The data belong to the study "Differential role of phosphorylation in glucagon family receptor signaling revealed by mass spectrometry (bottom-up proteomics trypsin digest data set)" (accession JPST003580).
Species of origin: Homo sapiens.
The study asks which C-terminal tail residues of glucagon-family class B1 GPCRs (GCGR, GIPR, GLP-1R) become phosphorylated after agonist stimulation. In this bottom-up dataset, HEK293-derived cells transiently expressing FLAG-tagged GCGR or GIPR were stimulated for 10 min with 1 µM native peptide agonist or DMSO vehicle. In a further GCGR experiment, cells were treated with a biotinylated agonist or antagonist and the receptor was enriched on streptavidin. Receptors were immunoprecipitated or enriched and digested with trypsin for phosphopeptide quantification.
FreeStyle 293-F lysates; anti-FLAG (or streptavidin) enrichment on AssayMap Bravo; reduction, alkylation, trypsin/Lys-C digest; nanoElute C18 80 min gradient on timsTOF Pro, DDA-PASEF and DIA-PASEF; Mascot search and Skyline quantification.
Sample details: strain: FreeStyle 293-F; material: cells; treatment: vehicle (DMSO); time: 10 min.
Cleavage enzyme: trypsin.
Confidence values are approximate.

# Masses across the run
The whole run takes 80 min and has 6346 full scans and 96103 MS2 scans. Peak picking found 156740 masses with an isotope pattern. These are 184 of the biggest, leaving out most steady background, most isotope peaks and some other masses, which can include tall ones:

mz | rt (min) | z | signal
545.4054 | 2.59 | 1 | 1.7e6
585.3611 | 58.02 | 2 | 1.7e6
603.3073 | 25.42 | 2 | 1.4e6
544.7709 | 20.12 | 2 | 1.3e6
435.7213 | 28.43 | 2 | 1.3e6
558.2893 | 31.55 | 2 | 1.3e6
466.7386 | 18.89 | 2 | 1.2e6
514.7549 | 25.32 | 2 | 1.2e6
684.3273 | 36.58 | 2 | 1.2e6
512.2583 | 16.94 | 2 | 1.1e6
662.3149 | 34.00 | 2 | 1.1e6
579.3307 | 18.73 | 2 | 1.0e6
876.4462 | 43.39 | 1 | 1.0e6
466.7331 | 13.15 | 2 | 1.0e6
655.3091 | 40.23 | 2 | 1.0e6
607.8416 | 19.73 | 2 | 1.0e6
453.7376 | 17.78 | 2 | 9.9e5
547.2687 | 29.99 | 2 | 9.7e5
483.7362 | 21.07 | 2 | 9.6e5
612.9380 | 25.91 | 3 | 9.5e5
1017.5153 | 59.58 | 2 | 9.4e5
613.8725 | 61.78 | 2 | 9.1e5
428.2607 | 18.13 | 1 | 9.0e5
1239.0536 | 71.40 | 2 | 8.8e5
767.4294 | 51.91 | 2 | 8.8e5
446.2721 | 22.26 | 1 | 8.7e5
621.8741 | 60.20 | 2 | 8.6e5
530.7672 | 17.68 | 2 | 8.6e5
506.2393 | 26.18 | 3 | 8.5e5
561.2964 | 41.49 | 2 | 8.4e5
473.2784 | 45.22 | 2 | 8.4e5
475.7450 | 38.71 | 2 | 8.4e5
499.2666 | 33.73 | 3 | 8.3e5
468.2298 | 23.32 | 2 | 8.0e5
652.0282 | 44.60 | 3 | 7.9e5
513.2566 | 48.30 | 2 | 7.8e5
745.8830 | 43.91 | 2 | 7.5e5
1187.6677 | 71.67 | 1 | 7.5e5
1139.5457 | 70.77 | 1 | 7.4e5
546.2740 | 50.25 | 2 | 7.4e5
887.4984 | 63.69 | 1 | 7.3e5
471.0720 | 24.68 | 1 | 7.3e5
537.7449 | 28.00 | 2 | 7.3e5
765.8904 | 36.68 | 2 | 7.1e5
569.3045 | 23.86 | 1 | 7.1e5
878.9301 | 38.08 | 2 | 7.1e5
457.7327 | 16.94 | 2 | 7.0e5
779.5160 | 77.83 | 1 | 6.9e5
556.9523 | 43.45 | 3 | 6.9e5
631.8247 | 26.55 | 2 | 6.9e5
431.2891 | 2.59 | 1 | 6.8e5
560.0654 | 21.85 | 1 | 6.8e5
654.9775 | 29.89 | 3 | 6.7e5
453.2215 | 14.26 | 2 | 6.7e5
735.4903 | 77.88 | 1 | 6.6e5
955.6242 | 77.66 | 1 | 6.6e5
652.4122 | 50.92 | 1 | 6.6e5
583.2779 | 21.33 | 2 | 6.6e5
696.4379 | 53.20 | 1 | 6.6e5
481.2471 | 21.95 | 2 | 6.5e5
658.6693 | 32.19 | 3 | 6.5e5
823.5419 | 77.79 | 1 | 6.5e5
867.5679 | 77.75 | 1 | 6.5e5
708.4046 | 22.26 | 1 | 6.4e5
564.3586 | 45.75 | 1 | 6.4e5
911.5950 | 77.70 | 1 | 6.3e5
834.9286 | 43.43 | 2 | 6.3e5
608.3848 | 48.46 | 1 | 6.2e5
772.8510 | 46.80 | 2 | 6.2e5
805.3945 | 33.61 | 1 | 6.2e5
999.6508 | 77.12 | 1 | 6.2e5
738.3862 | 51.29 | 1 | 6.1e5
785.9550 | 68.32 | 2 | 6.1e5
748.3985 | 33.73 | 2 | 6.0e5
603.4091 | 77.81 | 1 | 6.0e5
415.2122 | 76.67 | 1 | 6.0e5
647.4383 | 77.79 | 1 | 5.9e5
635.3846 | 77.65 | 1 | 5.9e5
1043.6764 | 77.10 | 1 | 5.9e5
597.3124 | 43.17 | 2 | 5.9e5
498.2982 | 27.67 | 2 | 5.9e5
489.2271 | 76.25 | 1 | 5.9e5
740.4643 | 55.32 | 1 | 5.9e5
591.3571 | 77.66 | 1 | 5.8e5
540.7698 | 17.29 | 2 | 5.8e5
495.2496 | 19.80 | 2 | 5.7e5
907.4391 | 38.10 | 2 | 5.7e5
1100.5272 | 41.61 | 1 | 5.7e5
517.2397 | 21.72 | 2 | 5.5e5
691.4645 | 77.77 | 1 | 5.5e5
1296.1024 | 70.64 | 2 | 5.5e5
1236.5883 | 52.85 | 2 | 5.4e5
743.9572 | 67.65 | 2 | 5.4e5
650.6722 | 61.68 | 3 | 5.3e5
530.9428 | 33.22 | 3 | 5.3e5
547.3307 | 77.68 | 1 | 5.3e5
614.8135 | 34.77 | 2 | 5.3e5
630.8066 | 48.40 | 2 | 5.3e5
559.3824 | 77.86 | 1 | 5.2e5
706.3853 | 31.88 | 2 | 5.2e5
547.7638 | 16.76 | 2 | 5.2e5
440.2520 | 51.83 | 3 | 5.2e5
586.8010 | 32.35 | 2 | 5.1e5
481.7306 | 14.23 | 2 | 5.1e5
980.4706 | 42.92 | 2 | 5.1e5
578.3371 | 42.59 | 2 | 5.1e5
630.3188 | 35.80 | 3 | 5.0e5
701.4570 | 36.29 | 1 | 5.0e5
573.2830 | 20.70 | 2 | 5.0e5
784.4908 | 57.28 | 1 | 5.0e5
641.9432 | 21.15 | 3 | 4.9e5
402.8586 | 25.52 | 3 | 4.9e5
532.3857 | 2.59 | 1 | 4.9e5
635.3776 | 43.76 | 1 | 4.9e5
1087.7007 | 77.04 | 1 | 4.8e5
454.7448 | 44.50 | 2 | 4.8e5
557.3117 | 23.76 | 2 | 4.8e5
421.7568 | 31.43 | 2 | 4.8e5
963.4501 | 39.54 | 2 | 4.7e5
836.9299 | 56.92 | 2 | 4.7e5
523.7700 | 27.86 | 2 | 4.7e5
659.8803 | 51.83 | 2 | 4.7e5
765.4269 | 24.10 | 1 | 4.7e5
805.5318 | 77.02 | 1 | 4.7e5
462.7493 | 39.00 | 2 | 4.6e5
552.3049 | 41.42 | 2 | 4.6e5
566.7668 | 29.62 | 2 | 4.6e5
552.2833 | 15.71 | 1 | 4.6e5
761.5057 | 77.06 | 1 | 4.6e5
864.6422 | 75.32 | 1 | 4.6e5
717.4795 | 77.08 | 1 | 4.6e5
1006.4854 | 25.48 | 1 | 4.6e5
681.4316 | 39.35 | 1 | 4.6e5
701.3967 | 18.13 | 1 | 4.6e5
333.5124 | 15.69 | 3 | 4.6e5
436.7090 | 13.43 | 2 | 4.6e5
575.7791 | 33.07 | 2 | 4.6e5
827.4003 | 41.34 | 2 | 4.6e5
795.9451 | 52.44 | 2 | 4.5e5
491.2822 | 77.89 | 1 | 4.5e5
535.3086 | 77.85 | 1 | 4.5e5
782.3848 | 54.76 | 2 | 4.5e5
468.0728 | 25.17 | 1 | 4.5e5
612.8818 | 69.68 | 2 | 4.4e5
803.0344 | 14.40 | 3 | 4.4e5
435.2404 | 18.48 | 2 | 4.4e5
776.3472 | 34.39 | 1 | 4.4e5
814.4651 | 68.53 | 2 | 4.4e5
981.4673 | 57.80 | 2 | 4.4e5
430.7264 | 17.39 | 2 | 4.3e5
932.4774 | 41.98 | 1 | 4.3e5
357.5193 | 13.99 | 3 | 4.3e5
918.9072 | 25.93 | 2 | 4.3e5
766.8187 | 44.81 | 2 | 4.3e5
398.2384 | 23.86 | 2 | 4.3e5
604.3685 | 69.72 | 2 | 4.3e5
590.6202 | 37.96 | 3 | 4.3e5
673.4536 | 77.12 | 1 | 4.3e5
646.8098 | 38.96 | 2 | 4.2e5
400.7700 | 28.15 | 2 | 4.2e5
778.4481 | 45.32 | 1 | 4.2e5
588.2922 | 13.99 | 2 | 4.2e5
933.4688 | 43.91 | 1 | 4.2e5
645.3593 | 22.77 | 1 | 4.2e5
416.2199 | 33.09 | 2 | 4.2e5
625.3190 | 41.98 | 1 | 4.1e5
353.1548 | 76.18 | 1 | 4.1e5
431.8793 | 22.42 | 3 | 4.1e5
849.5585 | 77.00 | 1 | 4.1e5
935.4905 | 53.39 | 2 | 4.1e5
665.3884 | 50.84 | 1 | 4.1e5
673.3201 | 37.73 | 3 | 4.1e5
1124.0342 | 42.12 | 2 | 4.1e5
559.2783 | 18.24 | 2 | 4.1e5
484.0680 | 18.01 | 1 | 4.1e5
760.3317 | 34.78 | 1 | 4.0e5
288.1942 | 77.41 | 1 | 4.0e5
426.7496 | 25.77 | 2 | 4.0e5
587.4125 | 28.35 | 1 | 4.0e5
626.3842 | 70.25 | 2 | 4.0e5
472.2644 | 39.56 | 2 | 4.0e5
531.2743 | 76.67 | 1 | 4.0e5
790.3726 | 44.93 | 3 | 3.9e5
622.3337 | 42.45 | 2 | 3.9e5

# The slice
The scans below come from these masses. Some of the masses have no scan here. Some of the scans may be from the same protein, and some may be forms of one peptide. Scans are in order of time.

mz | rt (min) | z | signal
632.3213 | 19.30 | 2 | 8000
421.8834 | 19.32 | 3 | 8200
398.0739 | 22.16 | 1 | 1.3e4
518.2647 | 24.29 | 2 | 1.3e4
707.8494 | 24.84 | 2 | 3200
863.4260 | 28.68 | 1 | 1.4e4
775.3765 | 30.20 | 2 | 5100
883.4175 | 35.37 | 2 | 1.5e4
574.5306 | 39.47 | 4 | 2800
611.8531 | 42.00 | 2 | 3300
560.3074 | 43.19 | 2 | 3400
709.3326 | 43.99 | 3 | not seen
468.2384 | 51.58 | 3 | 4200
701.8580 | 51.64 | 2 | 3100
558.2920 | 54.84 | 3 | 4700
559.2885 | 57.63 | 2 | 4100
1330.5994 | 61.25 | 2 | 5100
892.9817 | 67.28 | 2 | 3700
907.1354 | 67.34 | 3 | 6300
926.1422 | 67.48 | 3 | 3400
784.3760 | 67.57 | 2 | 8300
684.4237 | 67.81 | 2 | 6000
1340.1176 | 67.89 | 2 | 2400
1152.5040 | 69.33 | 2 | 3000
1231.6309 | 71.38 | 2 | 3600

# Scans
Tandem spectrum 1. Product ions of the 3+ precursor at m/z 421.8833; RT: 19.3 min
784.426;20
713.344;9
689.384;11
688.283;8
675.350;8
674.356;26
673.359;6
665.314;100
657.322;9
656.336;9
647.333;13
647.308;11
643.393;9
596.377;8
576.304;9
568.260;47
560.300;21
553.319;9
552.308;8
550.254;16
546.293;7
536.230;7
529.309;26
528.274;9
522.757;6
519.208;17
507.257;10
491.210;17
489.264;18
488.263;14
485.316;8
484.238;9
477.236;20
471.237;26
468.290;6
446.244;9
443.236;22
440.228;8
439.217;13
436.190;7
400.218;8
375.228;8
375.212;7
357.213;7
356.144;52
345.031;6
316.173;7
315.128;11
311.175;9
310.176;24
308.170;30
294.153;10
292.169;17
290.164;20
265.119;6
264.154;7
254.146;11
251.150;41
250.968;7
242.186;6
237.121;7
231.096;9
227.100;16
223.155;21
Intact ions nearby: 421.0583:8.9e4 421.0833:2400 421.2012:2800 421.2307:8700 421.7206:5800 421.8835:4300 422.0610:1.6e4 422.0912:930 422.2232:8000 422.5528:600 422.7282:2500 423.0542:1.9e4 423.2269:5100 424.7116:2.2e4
Interpretation: HLGYKPEEYK (0.99)
Source protein: Unconventional myosin-Ic (MYO1C, O00159)
Peak identities:
a2	223.155
b2	251.150
b3-H2O	290.164
b3	308.170
y2	310.176
int(PEE)	356.144
y3	439.217
a4	443.236
b4	471.237
int(KPEE)	484.238
int(PEEY)	519.208
y4-H2O	550.254
y4	568.260
y5-H2O	647.308
y5	665.314

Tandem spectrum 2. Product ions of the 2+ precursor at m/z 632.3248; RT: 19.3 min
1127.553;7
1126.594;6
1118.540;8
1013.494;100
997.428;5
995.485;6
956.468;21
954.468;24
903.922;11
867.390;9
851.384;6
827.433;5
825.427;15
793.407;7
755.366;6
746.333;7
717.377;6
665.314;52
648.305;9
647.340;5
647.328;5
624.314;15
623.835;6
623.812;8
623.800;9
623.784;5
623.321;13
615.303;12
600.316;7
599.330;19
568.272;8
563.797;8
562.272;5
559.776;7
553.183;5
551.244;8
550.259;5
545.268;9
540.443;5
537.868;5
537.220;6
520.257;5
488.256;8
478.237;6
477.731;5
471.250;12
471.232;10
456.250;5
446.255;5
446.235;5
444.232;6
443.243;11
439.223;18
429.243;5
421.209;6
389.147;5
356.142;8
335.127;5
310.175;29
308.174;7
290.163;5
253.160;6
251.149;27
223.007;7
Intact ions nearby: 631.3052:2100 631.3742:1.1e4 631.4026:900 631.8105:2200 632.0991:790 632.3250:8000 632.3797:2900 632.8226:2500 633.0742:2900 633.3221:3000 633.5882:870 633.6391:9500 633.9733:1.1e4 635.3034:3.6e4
Same neutral mass as scan 1, in a different charge state and at about the same time. The peaks in common include scan 1's b2, b3, b4, y2, y3, y4 and y5.
Interpretation: HLGYKPEEYK (0.99)
Source protein: Unconventional myosin-Ic (MYO1C, O00159)
Peak identities:
b2	251.149
b3-H2O	290.163
b3	308.174
y2	310.175
y3-H2O	421.209
y3	439.223
a4	443.243
b4	471.232
b8++	477.731
y4-H2O	550.259
y4-NH3	551.244
y9++	563.797
y4	568.272
b5	599.330
precursor-H2O++	623.321
precursor-NH3++	623.812
y5	665.314
y6	793.407
b7	825.427
b8	954.468
y7	956.468
y8-H2O	995.485
y8	1013.494
y9	1126.594

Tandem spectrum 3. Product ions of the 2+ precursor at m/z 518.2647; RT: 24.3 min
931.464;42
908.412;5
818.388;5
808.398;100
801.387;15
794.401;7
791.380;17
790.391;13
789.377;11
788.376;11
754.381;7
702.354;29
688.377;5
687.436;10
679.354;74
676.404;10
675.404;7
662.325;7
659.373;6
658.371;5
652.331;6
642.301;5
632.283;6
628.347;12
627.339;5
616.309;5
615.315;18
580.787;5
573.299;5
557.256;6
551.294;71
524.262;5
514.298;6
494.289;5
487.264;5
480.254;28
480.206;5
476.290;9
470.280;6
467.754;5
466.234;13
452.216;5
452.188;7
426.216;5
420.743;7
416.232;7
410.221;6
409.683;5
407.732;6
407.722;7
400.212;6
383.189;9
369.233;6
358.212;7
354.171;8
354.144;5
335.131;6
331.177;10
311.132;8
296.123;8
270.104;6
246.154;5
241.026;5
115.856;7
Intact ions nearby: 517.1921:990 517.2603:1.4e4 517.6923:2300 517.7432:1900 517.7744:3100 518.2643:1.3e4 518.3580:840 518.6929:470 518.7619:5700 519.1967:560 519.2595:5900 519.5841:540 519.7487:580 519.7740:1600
Interpretation: NLEQAAYAR (0.99)
Source protein: Unconventional myosin-Ic (MYO1C, O00159)
Peak identities:
y2	246.154
y4	480.254
y5	551.294
y6-NH3	662.325
y6	679.354
y7-H2O	790.391
y7-NH3	791.380
y7	808.398

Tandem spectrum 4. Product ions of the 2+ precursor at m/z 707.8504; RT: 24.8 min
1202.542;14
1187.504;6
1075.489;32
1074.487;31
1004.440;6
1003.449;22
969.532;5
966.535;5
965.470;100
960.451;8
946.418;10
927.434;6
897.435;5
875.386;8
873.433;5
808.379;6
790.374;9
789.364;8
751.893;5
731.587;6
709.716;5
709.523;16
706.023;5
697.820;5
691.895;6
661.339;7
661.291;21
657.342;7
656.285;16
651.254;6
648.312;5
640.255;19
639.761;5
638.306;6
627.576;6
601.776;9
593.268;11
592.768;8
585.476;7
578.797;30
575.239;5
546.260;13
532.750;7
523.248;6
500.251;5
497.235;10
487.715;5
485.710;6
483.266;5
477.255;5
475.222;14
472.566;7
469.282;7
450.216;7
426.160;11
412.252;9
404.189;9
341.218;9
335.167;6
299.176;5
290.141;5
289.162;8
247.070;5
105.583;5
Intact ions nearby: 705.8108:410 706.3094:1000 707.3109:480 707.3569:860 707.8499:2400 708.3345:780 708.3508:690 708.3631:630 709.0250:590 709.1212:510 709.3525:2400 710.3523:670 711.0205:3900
Interpretation: LVQAGADVDAADNR (0.99)
Source protein: Ankyrin repeat and KH domain-containing protein 1 (ANKHD1, Q8IWZ3) (or a close relative)
Peak identities:
y2	289.162
b3	341.218
y3	404.189
b4	412.252
b5	469.282
y4	475.222
y5	546.260
y12-H2O++	592.768
y12-NH3++	593.268
y12++	601.776
b7-NH3	638.306
y6	661.291
y8	875.386
y9	946.418
y10	1003.449
y11	1074.487
y11 iso1	1075.489
y12	1202.542

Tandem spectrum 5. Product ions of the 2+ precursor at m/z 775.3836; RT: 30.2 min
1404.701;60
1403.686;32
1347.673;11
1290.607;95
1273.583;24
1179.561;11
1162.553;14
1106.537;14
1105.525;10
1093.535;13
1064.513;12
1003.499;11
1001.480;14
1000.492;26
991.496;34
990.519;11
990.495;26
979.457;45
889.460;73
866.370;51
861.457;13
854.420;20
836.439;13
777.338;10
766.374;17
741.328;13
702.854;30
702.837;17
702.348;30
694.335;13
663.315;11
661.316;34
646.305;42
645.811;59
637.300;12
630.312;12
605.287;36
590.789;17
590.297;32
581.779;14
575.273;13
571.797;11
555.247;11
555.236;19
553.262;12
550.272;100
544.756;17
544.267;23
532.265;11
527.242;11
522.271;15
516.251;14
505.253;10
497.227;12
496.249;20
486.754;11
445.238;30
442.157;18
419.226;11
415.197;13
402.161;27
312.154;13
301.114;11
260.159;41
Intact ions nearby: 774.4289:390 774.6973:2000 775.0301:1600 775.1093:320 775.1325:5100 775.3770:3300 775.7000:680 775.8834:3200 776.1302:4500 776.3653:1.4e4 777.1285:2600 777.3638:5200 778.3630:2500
Interpretation: IHNANPELTDGQIQ (0.99)
Source protein: Acetyl-CoA carboxylase 1 (ACACA, Q13085)
Peak identities:
y2	260.159
int(DGQ)	301.114
int(TDGQ)	402.161
y4	445.238
b9-H2O++	486.754
b5-H2O	532.265
b10-H2O++	544.267
b10-NH3++	544.756
b5	550.272
b10++	553.262
b11++	581.779
b6-NH3	630.312
b12-NH3++	637.300
b12++	645.811
y6	661.316
b13++	702.348
b13++ iso1	702.854
precursor-H2O++	766.374
a8	861.457
b8	889.460
b9	990.495
y9	1000.492
b10	1105.525
b10 iso1	1106.537
b11	1162.553
b12-NH3	1273.583
b12	1290.607
b13	1403.686

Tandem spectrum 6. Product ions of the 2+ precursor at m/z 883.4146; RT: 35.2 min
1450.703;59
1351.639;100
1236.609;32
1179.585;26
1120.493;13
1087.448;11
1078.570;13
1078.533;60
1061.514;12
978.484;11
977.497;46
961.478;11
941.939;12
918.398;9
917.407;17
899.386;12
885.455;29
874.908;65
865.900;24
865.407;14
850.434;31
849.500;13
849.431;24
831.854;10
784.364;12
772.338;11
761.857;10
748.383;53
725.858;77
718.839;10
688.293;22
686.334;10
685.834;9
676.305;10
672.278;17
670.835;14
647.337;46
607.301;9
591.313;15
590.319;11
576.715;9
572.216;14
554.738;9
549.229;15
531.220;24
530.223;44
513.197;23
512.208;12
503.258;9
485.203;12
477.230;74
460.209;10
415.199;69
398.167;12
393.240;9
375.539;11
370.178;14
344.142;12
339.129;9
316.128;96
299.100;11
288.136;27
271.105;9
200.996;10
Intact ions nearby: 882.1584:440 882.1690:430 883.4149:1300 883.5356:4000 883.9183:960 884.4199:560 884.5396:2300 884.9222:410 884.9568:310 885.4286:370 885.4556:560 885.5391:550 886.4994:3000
Interpretation: WEVDGTTQTTGIENSK (0.99)
Peak identities:
a2	288.136
b2	316.128
b3	415.199
y4-NH3	460.209
y4	477.230
b4-H2O	512.208
b4	530.223
y5	590.319
y6	647.337
b6	688.293
y14++	725.858
y7	748.383
y8	849.431
precursor-NH3++	874.908
b8-H2O	899.386
b8	917.407
y9	977.497
y10-NH3	1061.514
y10	1078.533
y11	1179.585
y12	1236.609
y13	1351.639
y14	1450.703

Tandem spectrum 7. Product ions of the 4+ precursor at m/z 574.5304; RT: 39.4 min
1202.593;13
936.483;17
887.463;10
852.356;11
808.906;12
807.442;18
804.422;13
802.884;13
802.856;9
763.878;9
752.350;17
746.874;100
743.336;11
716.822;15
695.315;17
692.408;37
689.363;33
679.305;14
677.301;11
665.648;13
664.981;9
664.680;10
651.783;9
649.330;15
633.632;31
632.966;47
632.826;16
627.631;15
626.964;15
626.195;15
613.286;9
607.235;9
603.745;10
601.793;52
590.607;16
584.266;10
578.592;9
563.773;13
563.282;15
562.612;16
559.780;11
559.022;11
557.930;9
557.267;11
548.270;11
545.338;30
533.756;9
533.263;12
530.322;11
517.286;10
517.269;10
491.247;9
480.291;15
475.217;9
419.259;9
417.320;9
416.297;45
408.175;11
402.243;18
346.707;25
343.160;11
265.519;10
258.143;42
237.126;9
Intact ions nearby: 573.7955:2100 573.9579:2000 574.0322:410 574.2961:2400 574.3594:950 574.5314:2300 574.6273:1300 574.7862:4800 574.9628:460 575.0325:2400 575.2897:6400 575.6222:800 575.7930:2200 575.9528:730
Interpretation: (cam)-DLIHTGVANDHEEDFELRK (0.55); or DLIH(cam)TGVANDHEEDFELRK (0.05)
Source protein: Transportin-3 (TNPO3, Q9Y5L0), if the peptide is right
Peak identities, assuming the first:
a2	258.143
y5++	346.707
y3	416.297
y8++	533.263
y4	545.338
b15+++	584.266
y9++	601.793
y16+++	632.966
b17+++	664.981
y5	692.408
y12-NH3++	743.336
y6	807.442
y7	936.483
y9	1202.593

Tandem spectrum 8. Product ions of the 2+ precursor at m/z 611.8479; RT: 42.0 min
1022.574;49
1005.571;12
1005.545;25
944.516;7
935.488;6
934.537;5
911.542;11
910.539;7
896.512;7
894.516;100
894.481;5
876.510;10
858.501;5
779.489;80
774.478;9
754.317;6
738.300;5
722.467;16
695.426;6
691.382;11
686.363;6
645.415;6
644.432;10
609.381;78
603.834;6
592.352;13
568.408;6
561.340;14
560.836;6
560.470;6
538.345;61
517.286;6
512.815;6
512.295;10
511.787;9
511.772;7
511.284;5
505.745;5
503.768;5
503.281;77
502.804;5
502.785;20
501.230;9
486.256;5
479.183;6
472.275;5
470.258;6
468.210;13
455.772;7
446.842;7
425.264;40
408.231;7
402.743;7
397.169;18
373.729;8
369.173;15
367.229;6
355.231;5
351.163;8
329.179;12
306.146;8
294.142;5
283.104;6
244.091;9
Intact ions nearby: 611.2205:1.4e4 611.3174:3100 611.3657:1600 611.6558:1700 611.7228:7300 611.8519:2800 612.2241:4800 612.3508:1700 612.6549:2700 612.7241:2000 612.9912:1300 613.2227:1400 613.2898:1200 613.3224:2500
Interpretation: SLQDGLALHIR (0.99)
Source protein: Acetyl-CoA carboxylase 1 (ACACA, Q13085)
Peak identities:
int(QD)	244.091
b3	329.179
int(GLAL)	355.231
y3-NH3	408.231
y3	425.264
b5	501.230
y9-H2O++	502.785
y9-NH3++	503.281
y9++	511.787
y4	538.345
y5-NH3	592.352
y5	609.381
y6	722.467
y7	779.489
y8-H2O	876.510
y8	894.516
b9	935.488
y9-NH3	1005.545
y9	1022.574

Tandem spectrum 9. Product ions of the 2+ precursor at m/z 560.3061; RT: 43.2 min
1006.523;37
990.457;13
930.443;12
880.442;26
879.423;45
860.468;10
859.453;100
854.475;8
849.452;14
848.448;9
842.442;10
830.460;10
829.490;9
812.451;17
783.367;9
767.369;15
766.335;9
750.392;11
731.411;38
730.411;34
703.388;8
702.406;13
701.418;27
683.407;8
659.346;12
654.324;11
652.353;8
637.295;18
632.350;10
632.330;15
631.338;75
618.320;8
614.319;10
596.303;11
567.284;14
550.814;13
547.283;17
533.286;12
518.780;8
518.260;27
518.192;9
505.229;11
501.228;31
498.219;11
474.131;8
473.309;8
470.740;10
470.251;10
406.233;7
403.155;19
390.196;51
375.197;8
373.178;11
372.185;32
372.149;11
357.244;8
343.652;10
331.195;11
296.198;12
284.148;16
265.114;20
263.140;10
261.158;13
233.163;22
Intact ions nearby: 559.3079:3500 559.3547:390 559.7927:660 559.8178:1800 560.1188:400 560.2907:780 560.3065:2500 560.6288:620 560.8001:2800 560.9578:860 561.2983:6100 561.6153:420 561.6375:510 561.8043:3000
Interpretation: LFEVLQQDK (0.99)
Source protein: Transportin-3 (TNPO3, Q9Y5L0)
Peak identities:
a2	233.163
b2	261.158
int(QQD)	372.149
b3-H2O	372.185
y3-NH3	373.178
b3	390.196
y4-NH3	501.228
y4	518.260
y5-NH3	614.319
y5	631.338
b6	730.411
y7-NH3	842.442
y7	859.453
y8	1006.523

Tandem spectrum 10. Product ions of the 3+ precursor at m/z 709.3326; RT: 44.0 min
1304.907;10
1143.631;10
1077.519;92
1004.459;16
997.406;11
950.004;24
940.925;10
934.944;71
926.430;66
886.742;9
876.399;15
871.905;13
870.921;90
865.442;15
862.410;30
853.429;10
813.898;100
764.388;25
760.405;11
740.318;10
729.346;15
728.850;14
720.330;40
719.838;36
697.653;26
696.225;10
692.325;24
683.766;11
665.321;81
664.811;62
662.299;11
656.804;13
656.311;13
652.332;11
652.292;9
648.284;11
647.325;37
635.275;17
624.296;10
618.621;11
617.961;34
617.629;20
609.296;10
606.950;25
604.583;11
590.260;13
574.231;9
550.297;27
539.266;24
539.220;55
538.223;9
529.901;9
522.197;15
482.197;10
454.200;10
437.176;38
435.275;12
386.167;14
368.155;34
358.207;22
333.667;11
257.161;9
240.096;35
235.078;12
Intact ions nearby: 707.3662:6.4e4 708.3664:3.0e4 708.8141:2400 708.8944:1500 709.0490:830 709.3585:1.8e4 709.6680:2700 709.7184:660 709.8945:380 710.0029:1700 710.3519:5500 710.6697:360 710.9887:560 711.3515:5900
Interpretation: EQQNGLQNHPDTVDDLFR (0.99)
Source protein: Transportin-3 (TNPO3, Q9Y5L0)
Peak identities:
b2-H2O	240.096
b3-H2O	368.155
b3	386.167
y3	435.275
b4-H2O	482.197
b5-H2O	539.220
y9++	539.266
y4	550.297
y5-H2O	647.325
b6-H2O	652.292
y11-NH3++	656.311
y11++	664.811
y5	665.321
y12-H2O++	719.838
y12-NH3++	720.330
y12++	728.850
y12++ iso1	729.346
y6	764.388
y14++	813.898
y15-NH3++	862.410
y7	865.442
y15++	870.921
y16-NH3++	926.430
y16++	934.944
y9	1077.519

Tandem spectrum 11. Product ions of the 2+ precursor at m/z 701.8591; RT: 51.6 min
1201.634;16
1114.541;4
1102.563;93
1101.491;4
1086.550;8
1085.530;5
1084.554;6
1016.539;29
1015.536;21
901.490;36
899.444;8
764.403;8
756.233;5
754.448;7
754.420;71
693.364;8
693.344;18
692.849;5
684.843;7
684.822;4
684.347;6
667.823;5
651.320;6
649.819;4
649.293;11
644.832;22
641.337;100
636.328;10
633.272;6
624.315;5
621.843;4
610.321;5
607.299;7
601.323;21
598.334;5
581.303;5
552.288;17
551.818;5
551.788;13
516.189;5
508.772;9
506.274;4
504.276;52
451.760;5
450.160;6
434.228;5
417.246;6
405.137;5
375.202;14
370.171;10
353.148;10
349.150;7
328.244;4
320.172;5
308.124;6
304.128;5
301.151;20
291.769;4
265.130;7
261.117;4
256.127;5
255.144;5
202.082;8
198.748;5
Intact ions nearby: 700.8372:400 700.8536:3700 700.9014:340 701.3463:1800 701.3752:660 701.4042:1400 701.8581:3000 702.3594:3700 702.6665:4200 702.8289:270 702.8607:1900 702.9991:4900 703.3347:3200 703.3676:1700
Interpretation: NSVSNFLHSLER (0.99)
Source protein: Acetyl-CoA carboxylase 1 (ACACA, Q13085)
Peak identities:
b2	202.082
b3	301.151
int(SNF)	349.150
b4-H2O	370.171
int(NFL)	375.202
y3	417.246
y4	504.276
y9++	551.788
y9++ iso1	552.288
y10++	601.323
y5-NH3	624.315
y11-NH3++	636.328
y5	641.337
y11++	644.832
b6	649.293
precursor-H2O++	692.849
precursor-NH3++	693.344
y6	754.420
b8	899.444
y7	901.490
y8	1015.536
y9-H2O	1084.554
y9-NH3	1085.530
y9	1102.563
y10	1201.634

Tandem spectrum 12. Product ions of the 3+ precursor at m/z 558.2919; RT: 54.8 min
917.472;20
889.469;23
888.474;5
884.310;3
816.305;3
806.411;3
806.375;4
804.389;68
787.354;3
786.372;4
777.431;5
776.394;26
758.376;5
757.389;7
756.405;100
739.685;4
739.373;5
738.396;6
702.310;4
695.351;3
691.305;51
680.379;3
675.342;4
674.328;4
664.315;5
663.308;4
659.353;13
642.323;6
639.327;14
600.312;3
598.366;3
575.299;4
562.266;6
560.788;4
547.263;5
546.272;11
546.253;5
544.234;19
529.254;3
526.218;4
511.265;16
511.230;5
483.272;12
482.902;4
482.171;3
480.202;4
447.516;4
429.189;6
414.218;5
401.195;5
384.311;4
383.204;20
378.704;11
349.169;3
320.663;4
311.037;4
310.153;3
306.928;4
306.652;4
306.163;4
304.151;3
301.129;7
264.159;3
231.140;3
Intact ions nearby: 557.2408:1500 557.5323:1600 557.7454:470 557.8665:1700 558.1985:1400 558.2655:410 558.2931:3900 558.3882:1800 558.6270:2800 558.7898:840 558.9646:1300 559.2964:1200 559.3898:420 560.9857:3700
Interpretation: EREEFLIPIYHQV (0.99)
Source protein: Acetyl-CoA carboxylase 1 (ACACA, Q13085)
Peak identities:
int(YH)	301.129
y6++	378.704
y3	383.204
int(YHQ)	429.189
y8-NH3++	483.272
int(PIYH)	511.265
b4	544.234
y4	546.272
int(REEF)	562.266
int(PIYHQ)	639.327
y5-NH3	642.323
y5	659.353
a5	663.308
b5	691.305
y6-NH3	739.373
y6	756.405
a6	776.394
b6-H2O	786.372
b6	804.389
b7	917.472

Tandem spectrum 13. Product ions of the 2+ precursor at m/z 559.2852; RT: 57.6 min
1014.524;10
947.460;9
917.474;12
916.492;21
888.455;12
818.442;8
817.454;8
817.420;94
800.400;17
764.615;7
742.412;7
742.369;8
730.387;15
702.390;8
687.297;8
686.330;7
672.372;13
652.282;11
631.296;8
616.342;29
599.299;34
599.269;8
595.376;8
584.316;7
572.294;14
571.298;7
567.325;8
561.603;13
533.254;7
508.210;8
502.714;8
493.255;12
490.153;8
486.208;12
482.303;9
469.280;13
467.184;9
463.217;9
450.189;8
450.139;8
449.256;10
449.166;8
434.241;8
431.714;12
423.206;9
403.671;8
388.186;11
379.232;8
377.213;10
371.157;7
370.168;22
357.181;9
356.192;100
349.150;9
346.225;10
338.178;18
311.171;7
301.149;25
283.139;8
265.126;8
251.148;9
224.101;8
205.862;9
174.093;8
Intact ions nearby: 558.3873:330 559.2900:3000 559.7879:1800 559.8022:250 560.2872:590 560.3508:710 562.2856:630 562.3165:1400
Relative to scan 11, this peptide measures about 285.15 Da lighter. Recurring here: scan 11's b3. Moved by the same mass: scan 11's y5 to 356.192 (y3 here), y6 to 469.280 (y4 here), y7 to 616.342 (y5 here), y8 to 730.387 (y6 here), y9 to 817.420 (y7 here).
Interpretation: NSVSNFLHSL (0.99)
Source protein: Acetyl-CoA carboxylase 1 (ACACA, Q13085)
Peak identities:
int(LH)	251.148
b3-H2O	283.139
b3	301.149
y3-H2O	338.178
int(SNF)	349.150
y3	356.192
y6-NH3++	357.181
b4-H2O	370.168
b4-NH3	371.157
b4	388.186
y4	469.280
y9-H2O++	493.255
y5	616.342
b6-H2O	631.296
y6	730.387
y7-NH3	800.400
y7	817.420
y8	916.492

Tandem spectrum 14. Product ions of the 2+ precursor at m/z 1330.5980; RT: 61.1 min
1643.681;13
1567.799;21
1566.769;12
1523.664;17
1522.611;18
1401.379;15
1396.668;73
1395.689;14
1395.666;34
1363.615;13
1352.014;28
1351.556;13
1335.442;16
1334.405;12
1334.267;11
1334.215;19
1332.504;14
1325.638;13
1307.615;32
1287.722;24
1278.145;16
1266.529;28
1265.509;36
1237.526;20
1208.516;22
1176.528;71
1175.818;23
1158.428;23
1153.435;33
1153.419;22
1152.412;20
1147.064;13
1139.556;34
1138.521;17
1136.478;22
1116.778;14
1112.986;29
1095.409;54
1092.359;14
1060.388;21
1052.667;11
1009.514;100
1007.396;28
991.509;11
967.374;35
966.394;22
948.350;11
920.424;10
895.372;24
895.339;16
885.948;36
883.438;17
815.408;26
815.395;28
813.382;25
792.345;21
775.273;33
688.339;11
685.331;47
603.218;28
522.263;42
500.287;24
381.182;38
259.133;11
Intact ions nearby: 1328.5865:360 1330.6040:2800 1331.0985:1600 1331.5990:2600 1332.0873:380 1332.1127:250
Interpretation: SEQEEYEAEGIAWEPVQYFNNK (0.90)
Source protein: Unconventional myosin-Ic (MYO1C, O00159)
Peak identities:
y4	522.263
b5	603.218
y5	685.331
y6	813.382
y15++	883.438
b7	895.339
b8-H2O	948.350
y8	1009.514
b9	1095.409
b10	1152.412
b10 iso1	1153.419
b11	1265.509
y10-NH3	1307.615
y11	1395.666
b13	1522.611

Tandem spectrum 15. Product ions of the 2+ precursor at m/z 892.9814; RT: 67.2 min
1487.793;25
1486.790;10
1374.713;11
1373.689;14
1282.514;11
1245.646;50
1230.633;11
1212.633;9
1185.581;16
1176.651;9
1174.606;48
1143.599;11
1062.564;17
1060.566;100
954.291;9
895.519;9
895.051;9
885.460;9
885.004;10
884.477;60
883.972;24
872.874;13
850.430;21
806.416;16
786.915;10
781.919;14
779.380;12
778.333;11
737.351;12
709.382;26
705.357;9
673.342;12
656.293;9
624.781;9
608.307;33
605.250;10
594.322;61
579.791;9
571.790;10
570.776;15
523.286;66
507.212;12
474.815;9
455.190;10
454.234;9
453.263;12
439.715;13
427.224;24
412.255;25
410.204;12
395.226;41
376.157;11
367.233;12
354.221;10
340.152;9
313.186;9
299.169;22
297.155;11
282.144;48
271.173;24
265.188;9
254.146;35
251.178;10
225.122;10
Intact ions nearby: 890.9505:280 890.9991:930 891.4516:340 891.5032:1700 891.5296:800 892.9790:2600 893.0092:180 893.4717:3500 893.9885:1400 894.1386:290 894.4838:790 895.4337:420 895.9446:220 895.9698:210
Interpretation: unidentified

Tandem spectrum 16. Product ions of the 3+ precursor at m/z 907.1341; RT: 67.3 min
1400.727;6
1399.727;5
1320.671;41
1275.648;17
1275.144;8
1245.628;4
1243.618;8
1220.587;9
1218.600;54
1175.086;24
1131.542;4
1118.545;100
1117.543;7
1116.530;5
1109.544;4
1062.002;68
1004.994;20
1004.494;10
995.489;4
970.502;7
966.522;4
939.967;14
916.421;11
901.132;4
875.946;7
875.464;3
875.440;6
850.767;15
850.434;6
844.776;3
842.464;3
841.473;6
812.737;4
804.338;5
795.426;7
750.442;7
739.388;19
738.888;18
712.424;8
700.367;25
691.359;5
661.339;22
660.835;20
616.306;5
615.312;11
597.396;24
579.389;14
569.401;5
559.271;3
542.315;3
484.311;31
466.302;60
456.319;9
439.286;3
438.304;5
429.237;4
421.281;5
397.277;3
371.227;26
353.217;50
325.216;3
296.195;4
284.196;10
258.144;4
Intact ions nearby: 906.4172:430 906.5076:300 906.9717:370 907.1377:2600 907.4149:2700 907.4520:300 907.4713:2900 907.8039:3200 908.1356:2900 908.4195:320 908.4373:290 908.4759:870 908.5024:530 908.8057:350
Interpretation: GIISILDEEC(cam)LRPGEATDLTFLEK (0.99)
Source protein: Unconventional myosin-Ic (MYO1C, O00159)
Peak identities:
y2-H2O	258.144
b3	284.196
b4-H2O	353.217
b4	371.227
int(SILD)	429.237
a5	456.319
b5-H2O	466.302
b5	484.311
a6	569.401
b6-H2O	579.389
b6	597.396
y12++	660.835
y12++ iso1	661.339
b12-H2O++	691.359
b12++	700.367
b7	712.424
y13++	738.888
y13++ iso1	739.388
y6	750.442
y14++	795.426
y21+++	812.737
b8	841.473
y22+++	850.434
y22+++ iso1	850.767
y15++	875.440
y15++ iso1	875.946
precursor-H2O+++	901.132
y16++	939.967
y8	966.522
b9	970.502
y17-H2O++	995.489
y17++	1004.494
y17++ iso1	1004.994
y18++	1062.002
y19-H2O++	1109.544
y19++	1118.545
y20++	1175.086
y21++	1218.600
b11	1243.618
y22++	1275.144
y22++ iso1	1275.648
y12	1320.671
b12	1399.727
b12 iso1	1400.727

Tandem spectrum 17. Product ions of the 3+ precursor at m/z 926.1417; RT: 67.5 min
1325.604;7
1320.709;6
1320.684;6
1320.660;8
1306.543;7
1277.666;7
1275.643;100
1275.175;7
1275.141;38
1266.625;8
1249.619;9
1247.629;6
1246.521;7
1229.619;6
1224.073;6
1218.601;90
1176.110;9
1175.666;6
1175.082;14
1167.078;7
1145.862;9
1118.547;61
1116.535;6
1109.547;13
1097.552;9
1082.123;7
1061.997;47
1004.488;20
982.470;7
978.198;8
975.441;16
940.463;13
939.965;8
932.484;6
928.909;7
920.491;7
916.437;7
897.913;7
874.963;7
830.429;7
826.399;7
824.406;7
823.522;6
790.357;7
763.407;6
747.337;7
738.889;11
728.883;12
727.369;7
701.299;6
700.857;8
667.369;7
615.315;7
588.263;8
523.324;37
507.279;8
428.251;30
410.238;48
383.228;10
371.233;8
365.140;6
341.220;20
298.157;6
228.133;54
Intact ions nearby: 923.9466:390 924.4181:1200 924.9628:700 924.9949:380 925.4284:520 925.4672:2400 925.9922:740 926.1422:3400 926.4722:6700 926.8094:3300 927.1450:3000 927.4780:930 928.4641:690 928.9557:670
Interpretation: (cam)-GIISILDEEC(cam)LRPGEATDLTFLEK (0.35)
Source protein: Unconventional myosin-Ic (MYO1C, O00159), if the peptide is right
Peak identities:
b2	228.133
b3	341.220
y3-H2O	371.233
b4-H2O	410.238
b4	428.251
b5-H2O	523.324
b12++	728.883
y13++	738.889
y16++	939.965
y16++ iso1	940.463
y17++	1004.488
y18++	1061.997
y19-H2O++	1109.547
y19++	1118.547
y20++	1175.082
y21++	1218.601
y22-NH3++	1266.625
y22++	1275.141
y22++ iso1	1275.643
y12	1320.660

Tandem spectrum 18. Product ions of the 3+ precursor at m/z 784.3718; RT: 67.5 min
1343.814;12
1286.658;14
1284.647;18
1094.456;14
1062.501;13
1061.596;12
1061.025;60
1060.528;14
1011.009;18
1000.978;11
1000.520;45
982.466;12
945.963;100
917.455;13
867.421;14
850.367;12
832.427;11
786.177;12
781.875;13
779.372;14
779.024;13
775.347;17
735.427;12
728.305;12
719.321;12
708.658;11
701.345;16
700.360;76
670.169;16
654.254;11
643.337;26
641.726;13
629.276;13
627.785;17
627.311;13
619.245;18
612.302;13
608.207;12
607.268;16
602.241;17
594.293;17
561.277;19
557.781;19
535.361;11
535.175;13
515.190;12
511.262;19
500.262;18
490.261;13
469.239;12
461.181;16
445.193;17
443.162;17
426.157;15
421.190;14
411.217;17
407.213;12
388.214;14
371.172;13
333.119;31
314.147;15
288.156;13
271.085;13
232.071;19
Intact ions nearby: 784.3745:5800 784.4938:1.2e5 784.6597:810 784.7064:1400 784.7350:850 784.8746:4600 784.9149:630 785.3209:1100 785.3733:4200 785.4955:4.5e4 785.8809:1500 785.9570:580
Interpretation: C(cam)ATQGTGLYDGLDWLSHELSK (0.99)
Source protein: ADP-ribosylation factor 5 (ARF5, P84085)
Peak identities:
b2	232.071
b3	333.119
b4	461.181
y8++	500.262
y9++	557.781
b6	619.245
y6	700.360
y13++	781.875
y16++	917.455
y17++	945.963
y18-H2O++	1000.978
y19++	1060.528
y11	1284.647

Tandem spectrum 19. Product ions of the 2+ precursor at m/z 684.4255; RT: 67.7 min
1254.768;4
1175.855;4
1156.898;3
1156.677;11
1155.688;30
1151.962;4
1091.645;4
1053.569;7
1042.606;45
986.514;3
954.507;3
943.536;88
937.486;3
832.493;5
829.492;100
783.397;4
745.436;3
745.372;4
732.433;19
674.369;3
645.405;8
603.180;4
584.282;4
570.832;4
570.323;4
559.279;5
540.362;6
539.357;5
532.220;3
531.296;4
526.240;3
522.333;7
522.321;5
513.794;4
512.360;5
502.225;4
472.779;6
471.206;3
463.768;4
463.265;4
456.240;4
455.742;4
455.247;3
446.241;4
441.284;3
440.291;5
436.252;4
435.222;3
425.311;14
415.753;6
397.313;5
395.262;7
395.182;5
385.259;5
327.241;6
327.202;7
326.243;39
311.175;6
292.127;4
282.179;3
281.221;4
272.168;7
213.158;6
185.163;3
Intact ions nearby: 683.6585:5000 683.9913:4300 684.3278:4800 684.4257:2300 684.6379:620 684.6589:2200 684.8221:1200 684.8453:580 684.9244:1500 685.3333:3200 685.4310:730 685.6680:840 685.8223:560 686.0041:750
Interpretation: LVLVNPSFLLPR (0.99)
Source protein: Cullin-associated NEDD8-dissociated protein 2 (CAND2, O75155)
Peak identities:
a2	185.163
b2	213.158
y2	272.168
b3	326.243
int(LVN)	327.202
y3	385.259
b4	425.311
y8-H2O++	463.265
y8-NH3++	463.768
b5-NH3	522.333
b5	539.357
y5	645.405
y6	732.433
y7	829.492
y8	943.536
y9	1042.606
y10	1155.688
y11	1254.768

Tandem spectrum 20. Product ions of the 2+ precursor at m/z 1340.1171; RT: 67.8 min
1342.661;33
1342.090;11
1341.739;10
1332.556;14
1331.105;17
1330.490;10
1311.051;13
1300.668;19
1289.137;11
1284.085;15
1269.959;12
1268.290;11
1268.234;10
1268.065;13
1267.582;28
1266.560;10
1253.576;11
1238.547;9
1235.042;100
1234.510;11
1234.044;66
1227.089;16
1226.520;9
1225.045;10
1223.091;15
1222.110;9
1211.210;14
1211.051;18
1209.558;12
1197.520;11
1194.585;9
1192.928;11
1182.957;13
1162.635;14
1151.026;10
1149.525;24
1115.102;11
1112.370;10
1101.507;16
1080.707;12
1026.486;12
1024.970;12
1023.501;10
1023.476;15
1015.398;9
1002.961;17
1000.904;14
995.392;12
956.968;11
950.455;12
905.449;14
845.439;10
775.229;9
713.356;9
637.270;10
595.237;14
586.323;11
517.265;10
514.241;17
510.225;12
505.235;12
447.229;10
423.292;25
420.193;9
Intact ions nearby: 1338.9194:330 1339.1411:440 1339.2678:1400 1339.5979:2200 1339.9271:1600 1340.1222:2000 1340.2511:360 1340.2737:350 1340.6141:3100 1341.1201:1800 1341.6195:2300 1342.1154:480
Interpretation: LVPLVEDFC(cam)NLDDDELRESC(cam)LQ (0.80)
Source protein: Cullin-associated NEDD8-dissociated protein 2 (CAND2, O75155), if the peptide is right
Peak identities:
y3	420.193
b4	423.292
y7	905.449
y9	1149.525
y20-H2O++	1225.045
y20++	1234.044
b11	1300.668
precursor-H2O++	1331.105

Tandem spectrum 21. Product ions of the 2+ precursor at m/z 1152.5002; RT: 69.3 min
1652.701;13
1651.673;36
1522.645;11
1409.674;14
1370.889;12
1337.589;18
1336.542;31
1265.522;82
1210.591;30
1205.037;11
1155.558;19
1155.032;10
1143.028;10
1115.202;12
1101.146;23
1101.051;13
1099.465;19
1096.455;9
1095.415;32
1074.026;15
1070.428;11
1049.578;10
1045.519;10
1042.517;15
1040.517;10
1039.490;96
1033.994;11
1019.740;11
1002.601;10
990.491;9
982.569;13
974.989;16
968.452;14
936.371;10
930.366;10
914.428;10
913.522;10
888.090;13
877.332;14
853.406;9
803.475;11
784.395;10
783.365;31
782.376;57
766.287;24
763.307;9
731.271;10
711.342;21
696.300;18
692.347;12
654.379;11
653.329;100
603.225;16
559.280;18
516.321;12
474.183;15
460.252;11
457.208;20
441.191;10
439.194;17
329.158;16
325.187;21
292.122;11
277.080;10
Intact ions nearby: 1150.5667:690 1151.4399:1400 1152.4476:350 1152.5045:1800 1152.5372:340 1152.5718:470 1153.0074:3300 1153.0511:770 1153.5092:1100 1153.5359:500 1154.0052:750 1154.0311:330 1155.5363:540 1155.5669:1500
Compared with scan 14, the neutral mass is about 356.20 Da lighter. Shared peaks include that scan's b5, b9, b11 and b13. Moved by the same mass: scan 14's y8 to 653.329 (y5 here), y11 to 1039.490 (y8 here).
Interpretation: SEQEEYEAEGIAWEPVQYF (0.99)
Source protein: Unconventional myosin-Ic (MYO1C, O00159)
Peak identities:
int(PVQ)	325.187
y3	457.208
b4	474.183
b5	603.225
y5	653.329
b6	766.287
y6	782.376
b7-H2O	877.332
y7	968.452
y8	1039.490
b9	1095.415
b11	1265.522
b12	1336.542
y12	1409.674
b13	1522.645
b14	1651.673

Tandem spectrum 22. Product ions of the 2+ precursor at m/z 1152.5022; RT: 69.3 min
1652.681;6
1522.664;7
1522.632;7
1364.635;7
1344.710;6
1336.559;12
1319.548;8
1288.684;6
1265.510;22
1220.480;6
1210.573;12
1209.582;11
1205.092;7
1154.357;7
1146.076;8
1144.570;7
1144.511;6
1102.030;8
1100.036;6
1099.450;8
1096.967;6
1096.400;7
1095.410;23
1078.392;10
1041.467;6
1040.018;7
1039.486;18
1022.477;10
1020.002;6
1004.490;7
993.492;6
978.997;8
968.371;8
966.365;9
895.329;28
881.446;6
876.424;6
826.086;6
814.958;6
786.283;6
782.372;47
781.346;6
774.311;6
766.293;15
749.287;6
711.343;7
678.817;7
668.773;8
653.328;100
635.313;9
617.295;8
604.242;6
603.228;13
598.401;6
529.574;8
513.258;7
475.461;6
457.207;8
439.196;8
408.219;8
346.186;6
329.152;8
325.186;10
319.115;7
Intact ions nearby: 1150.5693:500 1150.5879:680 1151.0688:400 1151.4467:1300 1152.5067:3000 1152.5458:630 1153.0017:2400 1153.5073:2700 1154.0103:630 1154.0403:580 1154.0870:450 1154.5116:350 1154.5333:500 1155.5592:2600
Same precursor as scan 21 and at about the same time. Shared peaks include that scan's b9, b11, b12, b13, y3, y5, y6 and y8.
Interpretation: SEQEEYEAEGIAWEPVQYF (0.99)
Source protein: Unconventional myosin-Ic (MYO1C, O00159)
Peak identities:
int(PVQ)	325.186
y2	329.152
y3-H2O	439.196
y3	457.207
b5	603.228
y5	653.328
b6	766.293
y6	782.372
b7	895.329
b8	966.365
y8	1039.486
b9-NH3	1078.392
b9	1095.410
y10	1209.582
b11	1265.510
b12	1336.559
b13	1522.632

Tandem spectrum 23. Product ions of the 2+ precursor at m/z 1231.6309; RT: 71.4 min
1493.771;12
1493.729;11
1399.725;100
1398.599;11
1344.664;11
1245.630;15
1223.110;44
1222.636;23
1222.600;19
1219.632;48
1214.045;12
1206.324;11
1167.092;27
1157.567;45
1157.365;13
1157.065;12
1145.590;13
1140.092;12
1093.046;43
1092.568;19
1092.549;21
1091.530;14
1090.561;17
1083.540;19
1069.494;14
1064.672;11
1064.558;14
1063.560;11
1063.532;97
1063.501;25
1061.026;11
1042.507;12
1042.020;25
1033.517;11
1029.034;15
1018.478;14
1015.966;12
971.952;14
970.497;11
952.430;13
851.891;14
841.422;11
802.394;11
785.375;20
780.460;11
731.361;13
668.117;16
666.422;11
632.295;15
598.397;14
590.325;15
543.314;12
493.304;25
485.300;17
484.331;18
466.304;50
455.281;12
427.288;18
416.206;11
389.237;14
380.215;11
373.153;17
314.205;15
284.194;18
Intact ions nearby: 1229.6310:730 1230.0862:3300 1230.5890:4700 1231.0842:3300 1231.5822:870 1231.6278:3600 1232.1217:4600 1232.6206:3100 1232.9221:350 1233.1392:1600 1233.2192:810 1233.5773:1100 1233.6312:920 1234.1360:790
Relative to scan 16, this peptide measures about 257.13 Da lighter. Shared peaks include scan 16's b3, b9 and b12. Moved by the same mass: scan 16's y6 to 493.304 (y4 here), y12 to 1063.532 (y10 here).
Interpretation: GIISILDEEC(cam)LRPGEATDLTFL (0.50)
Source protein: Unconventional myosin-Ic (MYO1C, O00159), if the peptide is right
Peak identities:
b3	284.194
int(IIS)	314.205
y3	380.215
int(IISI)	427.288
b5-H2O	466.304
y4	493.304
y5-H2O	590.325
y14-H2O++	802.394
b9	970.497
b19-NH3++	1033.517
b19++	1042.020
y10	1063.532
b20-H2O++	1083.540
b20++	1092.549
b20++ iso1	1093.046
b21-H2O++	1157.065
b21-NH3++	1157.567
y11	1219.632
precursor-H2O++	1222.636
precursor-NH3++	1223.110
b12	1399.725

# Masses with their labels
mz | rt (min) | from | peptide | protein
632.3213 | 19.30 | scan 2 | HLGYKPEEYK | MYO1C
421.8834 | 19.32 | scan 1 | HLGYKPEEYK | MYO1C
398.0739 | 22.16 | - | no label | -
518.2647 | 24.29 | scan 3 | NLEQAAYAR | MYO1C
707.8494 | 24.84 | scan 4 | LVQAGADVDAADNR | ANKHD1 (or a close relative)
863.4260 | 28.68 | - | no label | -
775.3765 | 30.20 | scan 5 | IHNANPELTDGQIQ | ACACA
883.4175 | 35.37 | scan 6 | WEVDGTTQTTGIENSK | -
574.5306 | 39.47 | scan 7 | (cam)-DLIHTGVANDHEEDFELRK (uncertain) | TNPO3, if the peptide is right
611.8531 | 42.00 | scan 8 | SLQDGLALHIR | ACACA
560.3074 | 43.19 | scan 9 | LFEVLQQDK | TNPO3
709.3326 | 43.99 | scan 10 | EQQNGLQNHPDTVDDLFR | TNPO3
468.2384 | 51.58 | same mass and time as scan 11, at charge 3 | NSVSNFLHSLER | ACACA
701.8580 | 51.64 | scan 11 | NSVSNFLHSLER | ACACA
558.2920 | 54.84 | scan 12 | EREEFLIPIYHQV | ACACA
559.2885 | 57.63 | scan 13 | NSVSNFLHSL | ACACA
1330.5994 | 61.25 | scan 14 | SEQEEYEAEGIAWEPVQYFNNK | MYO1C
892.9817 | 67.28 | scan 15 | no label | -
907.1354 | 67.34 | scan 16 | GIISILDEEC(cam)LRPGEATDLTFLEK | MYO1C
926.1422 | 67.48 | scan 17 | (cam)-GIISILDEEC(cam)LRPGEATDLTFLEK (only a guess) | MYO1C, if the peptide is right
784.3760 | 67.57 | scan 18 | C(cam)ATQGTGLYDGLDWLSHELSK | ARF5
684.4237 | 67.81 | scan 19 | LVLVNPSFLLPR | CAND2
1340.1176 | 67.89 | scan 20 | LVPLVEDFC(cam)NLDDDELRESC(cam)LQ (uncertain) | CAND2, if the peptide is right
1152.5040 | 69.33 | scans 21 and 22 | SEQEEYEAEGIAWEPVQYF | MYO1C
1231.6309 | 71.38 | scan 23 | GIISILDEEC(cam)LRPGEATDLTFL (uncertain) | MYO1C, if the peptide is right

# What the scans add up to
- Scans 1, 2, 3, 14, 16, 21 and 22: 5 peptides of Unconventional myosin-Ic (MYO1C, O00159). These scans cover residues 370-378, 456-477, 489-512 and 700-709 of its 1063 residues. Scans 17 and 23 may belong here too.
- Scans 5, 8, 11, 12 and 13: 5 peptides of Acetyl-CoA carboxylase 1 (ACACA, Q13085). These scans cover residues 66-76, 646-657, 2170-2182 and 2232-2245 of its 2346 residues.
- Scans 9 and 10: 2 peptides of Transportin-3 (TNPO3, Q9Y5L0). These scans cover residues 228-236 and 737-754 of its 923 residues. Scan 7 may belong here too.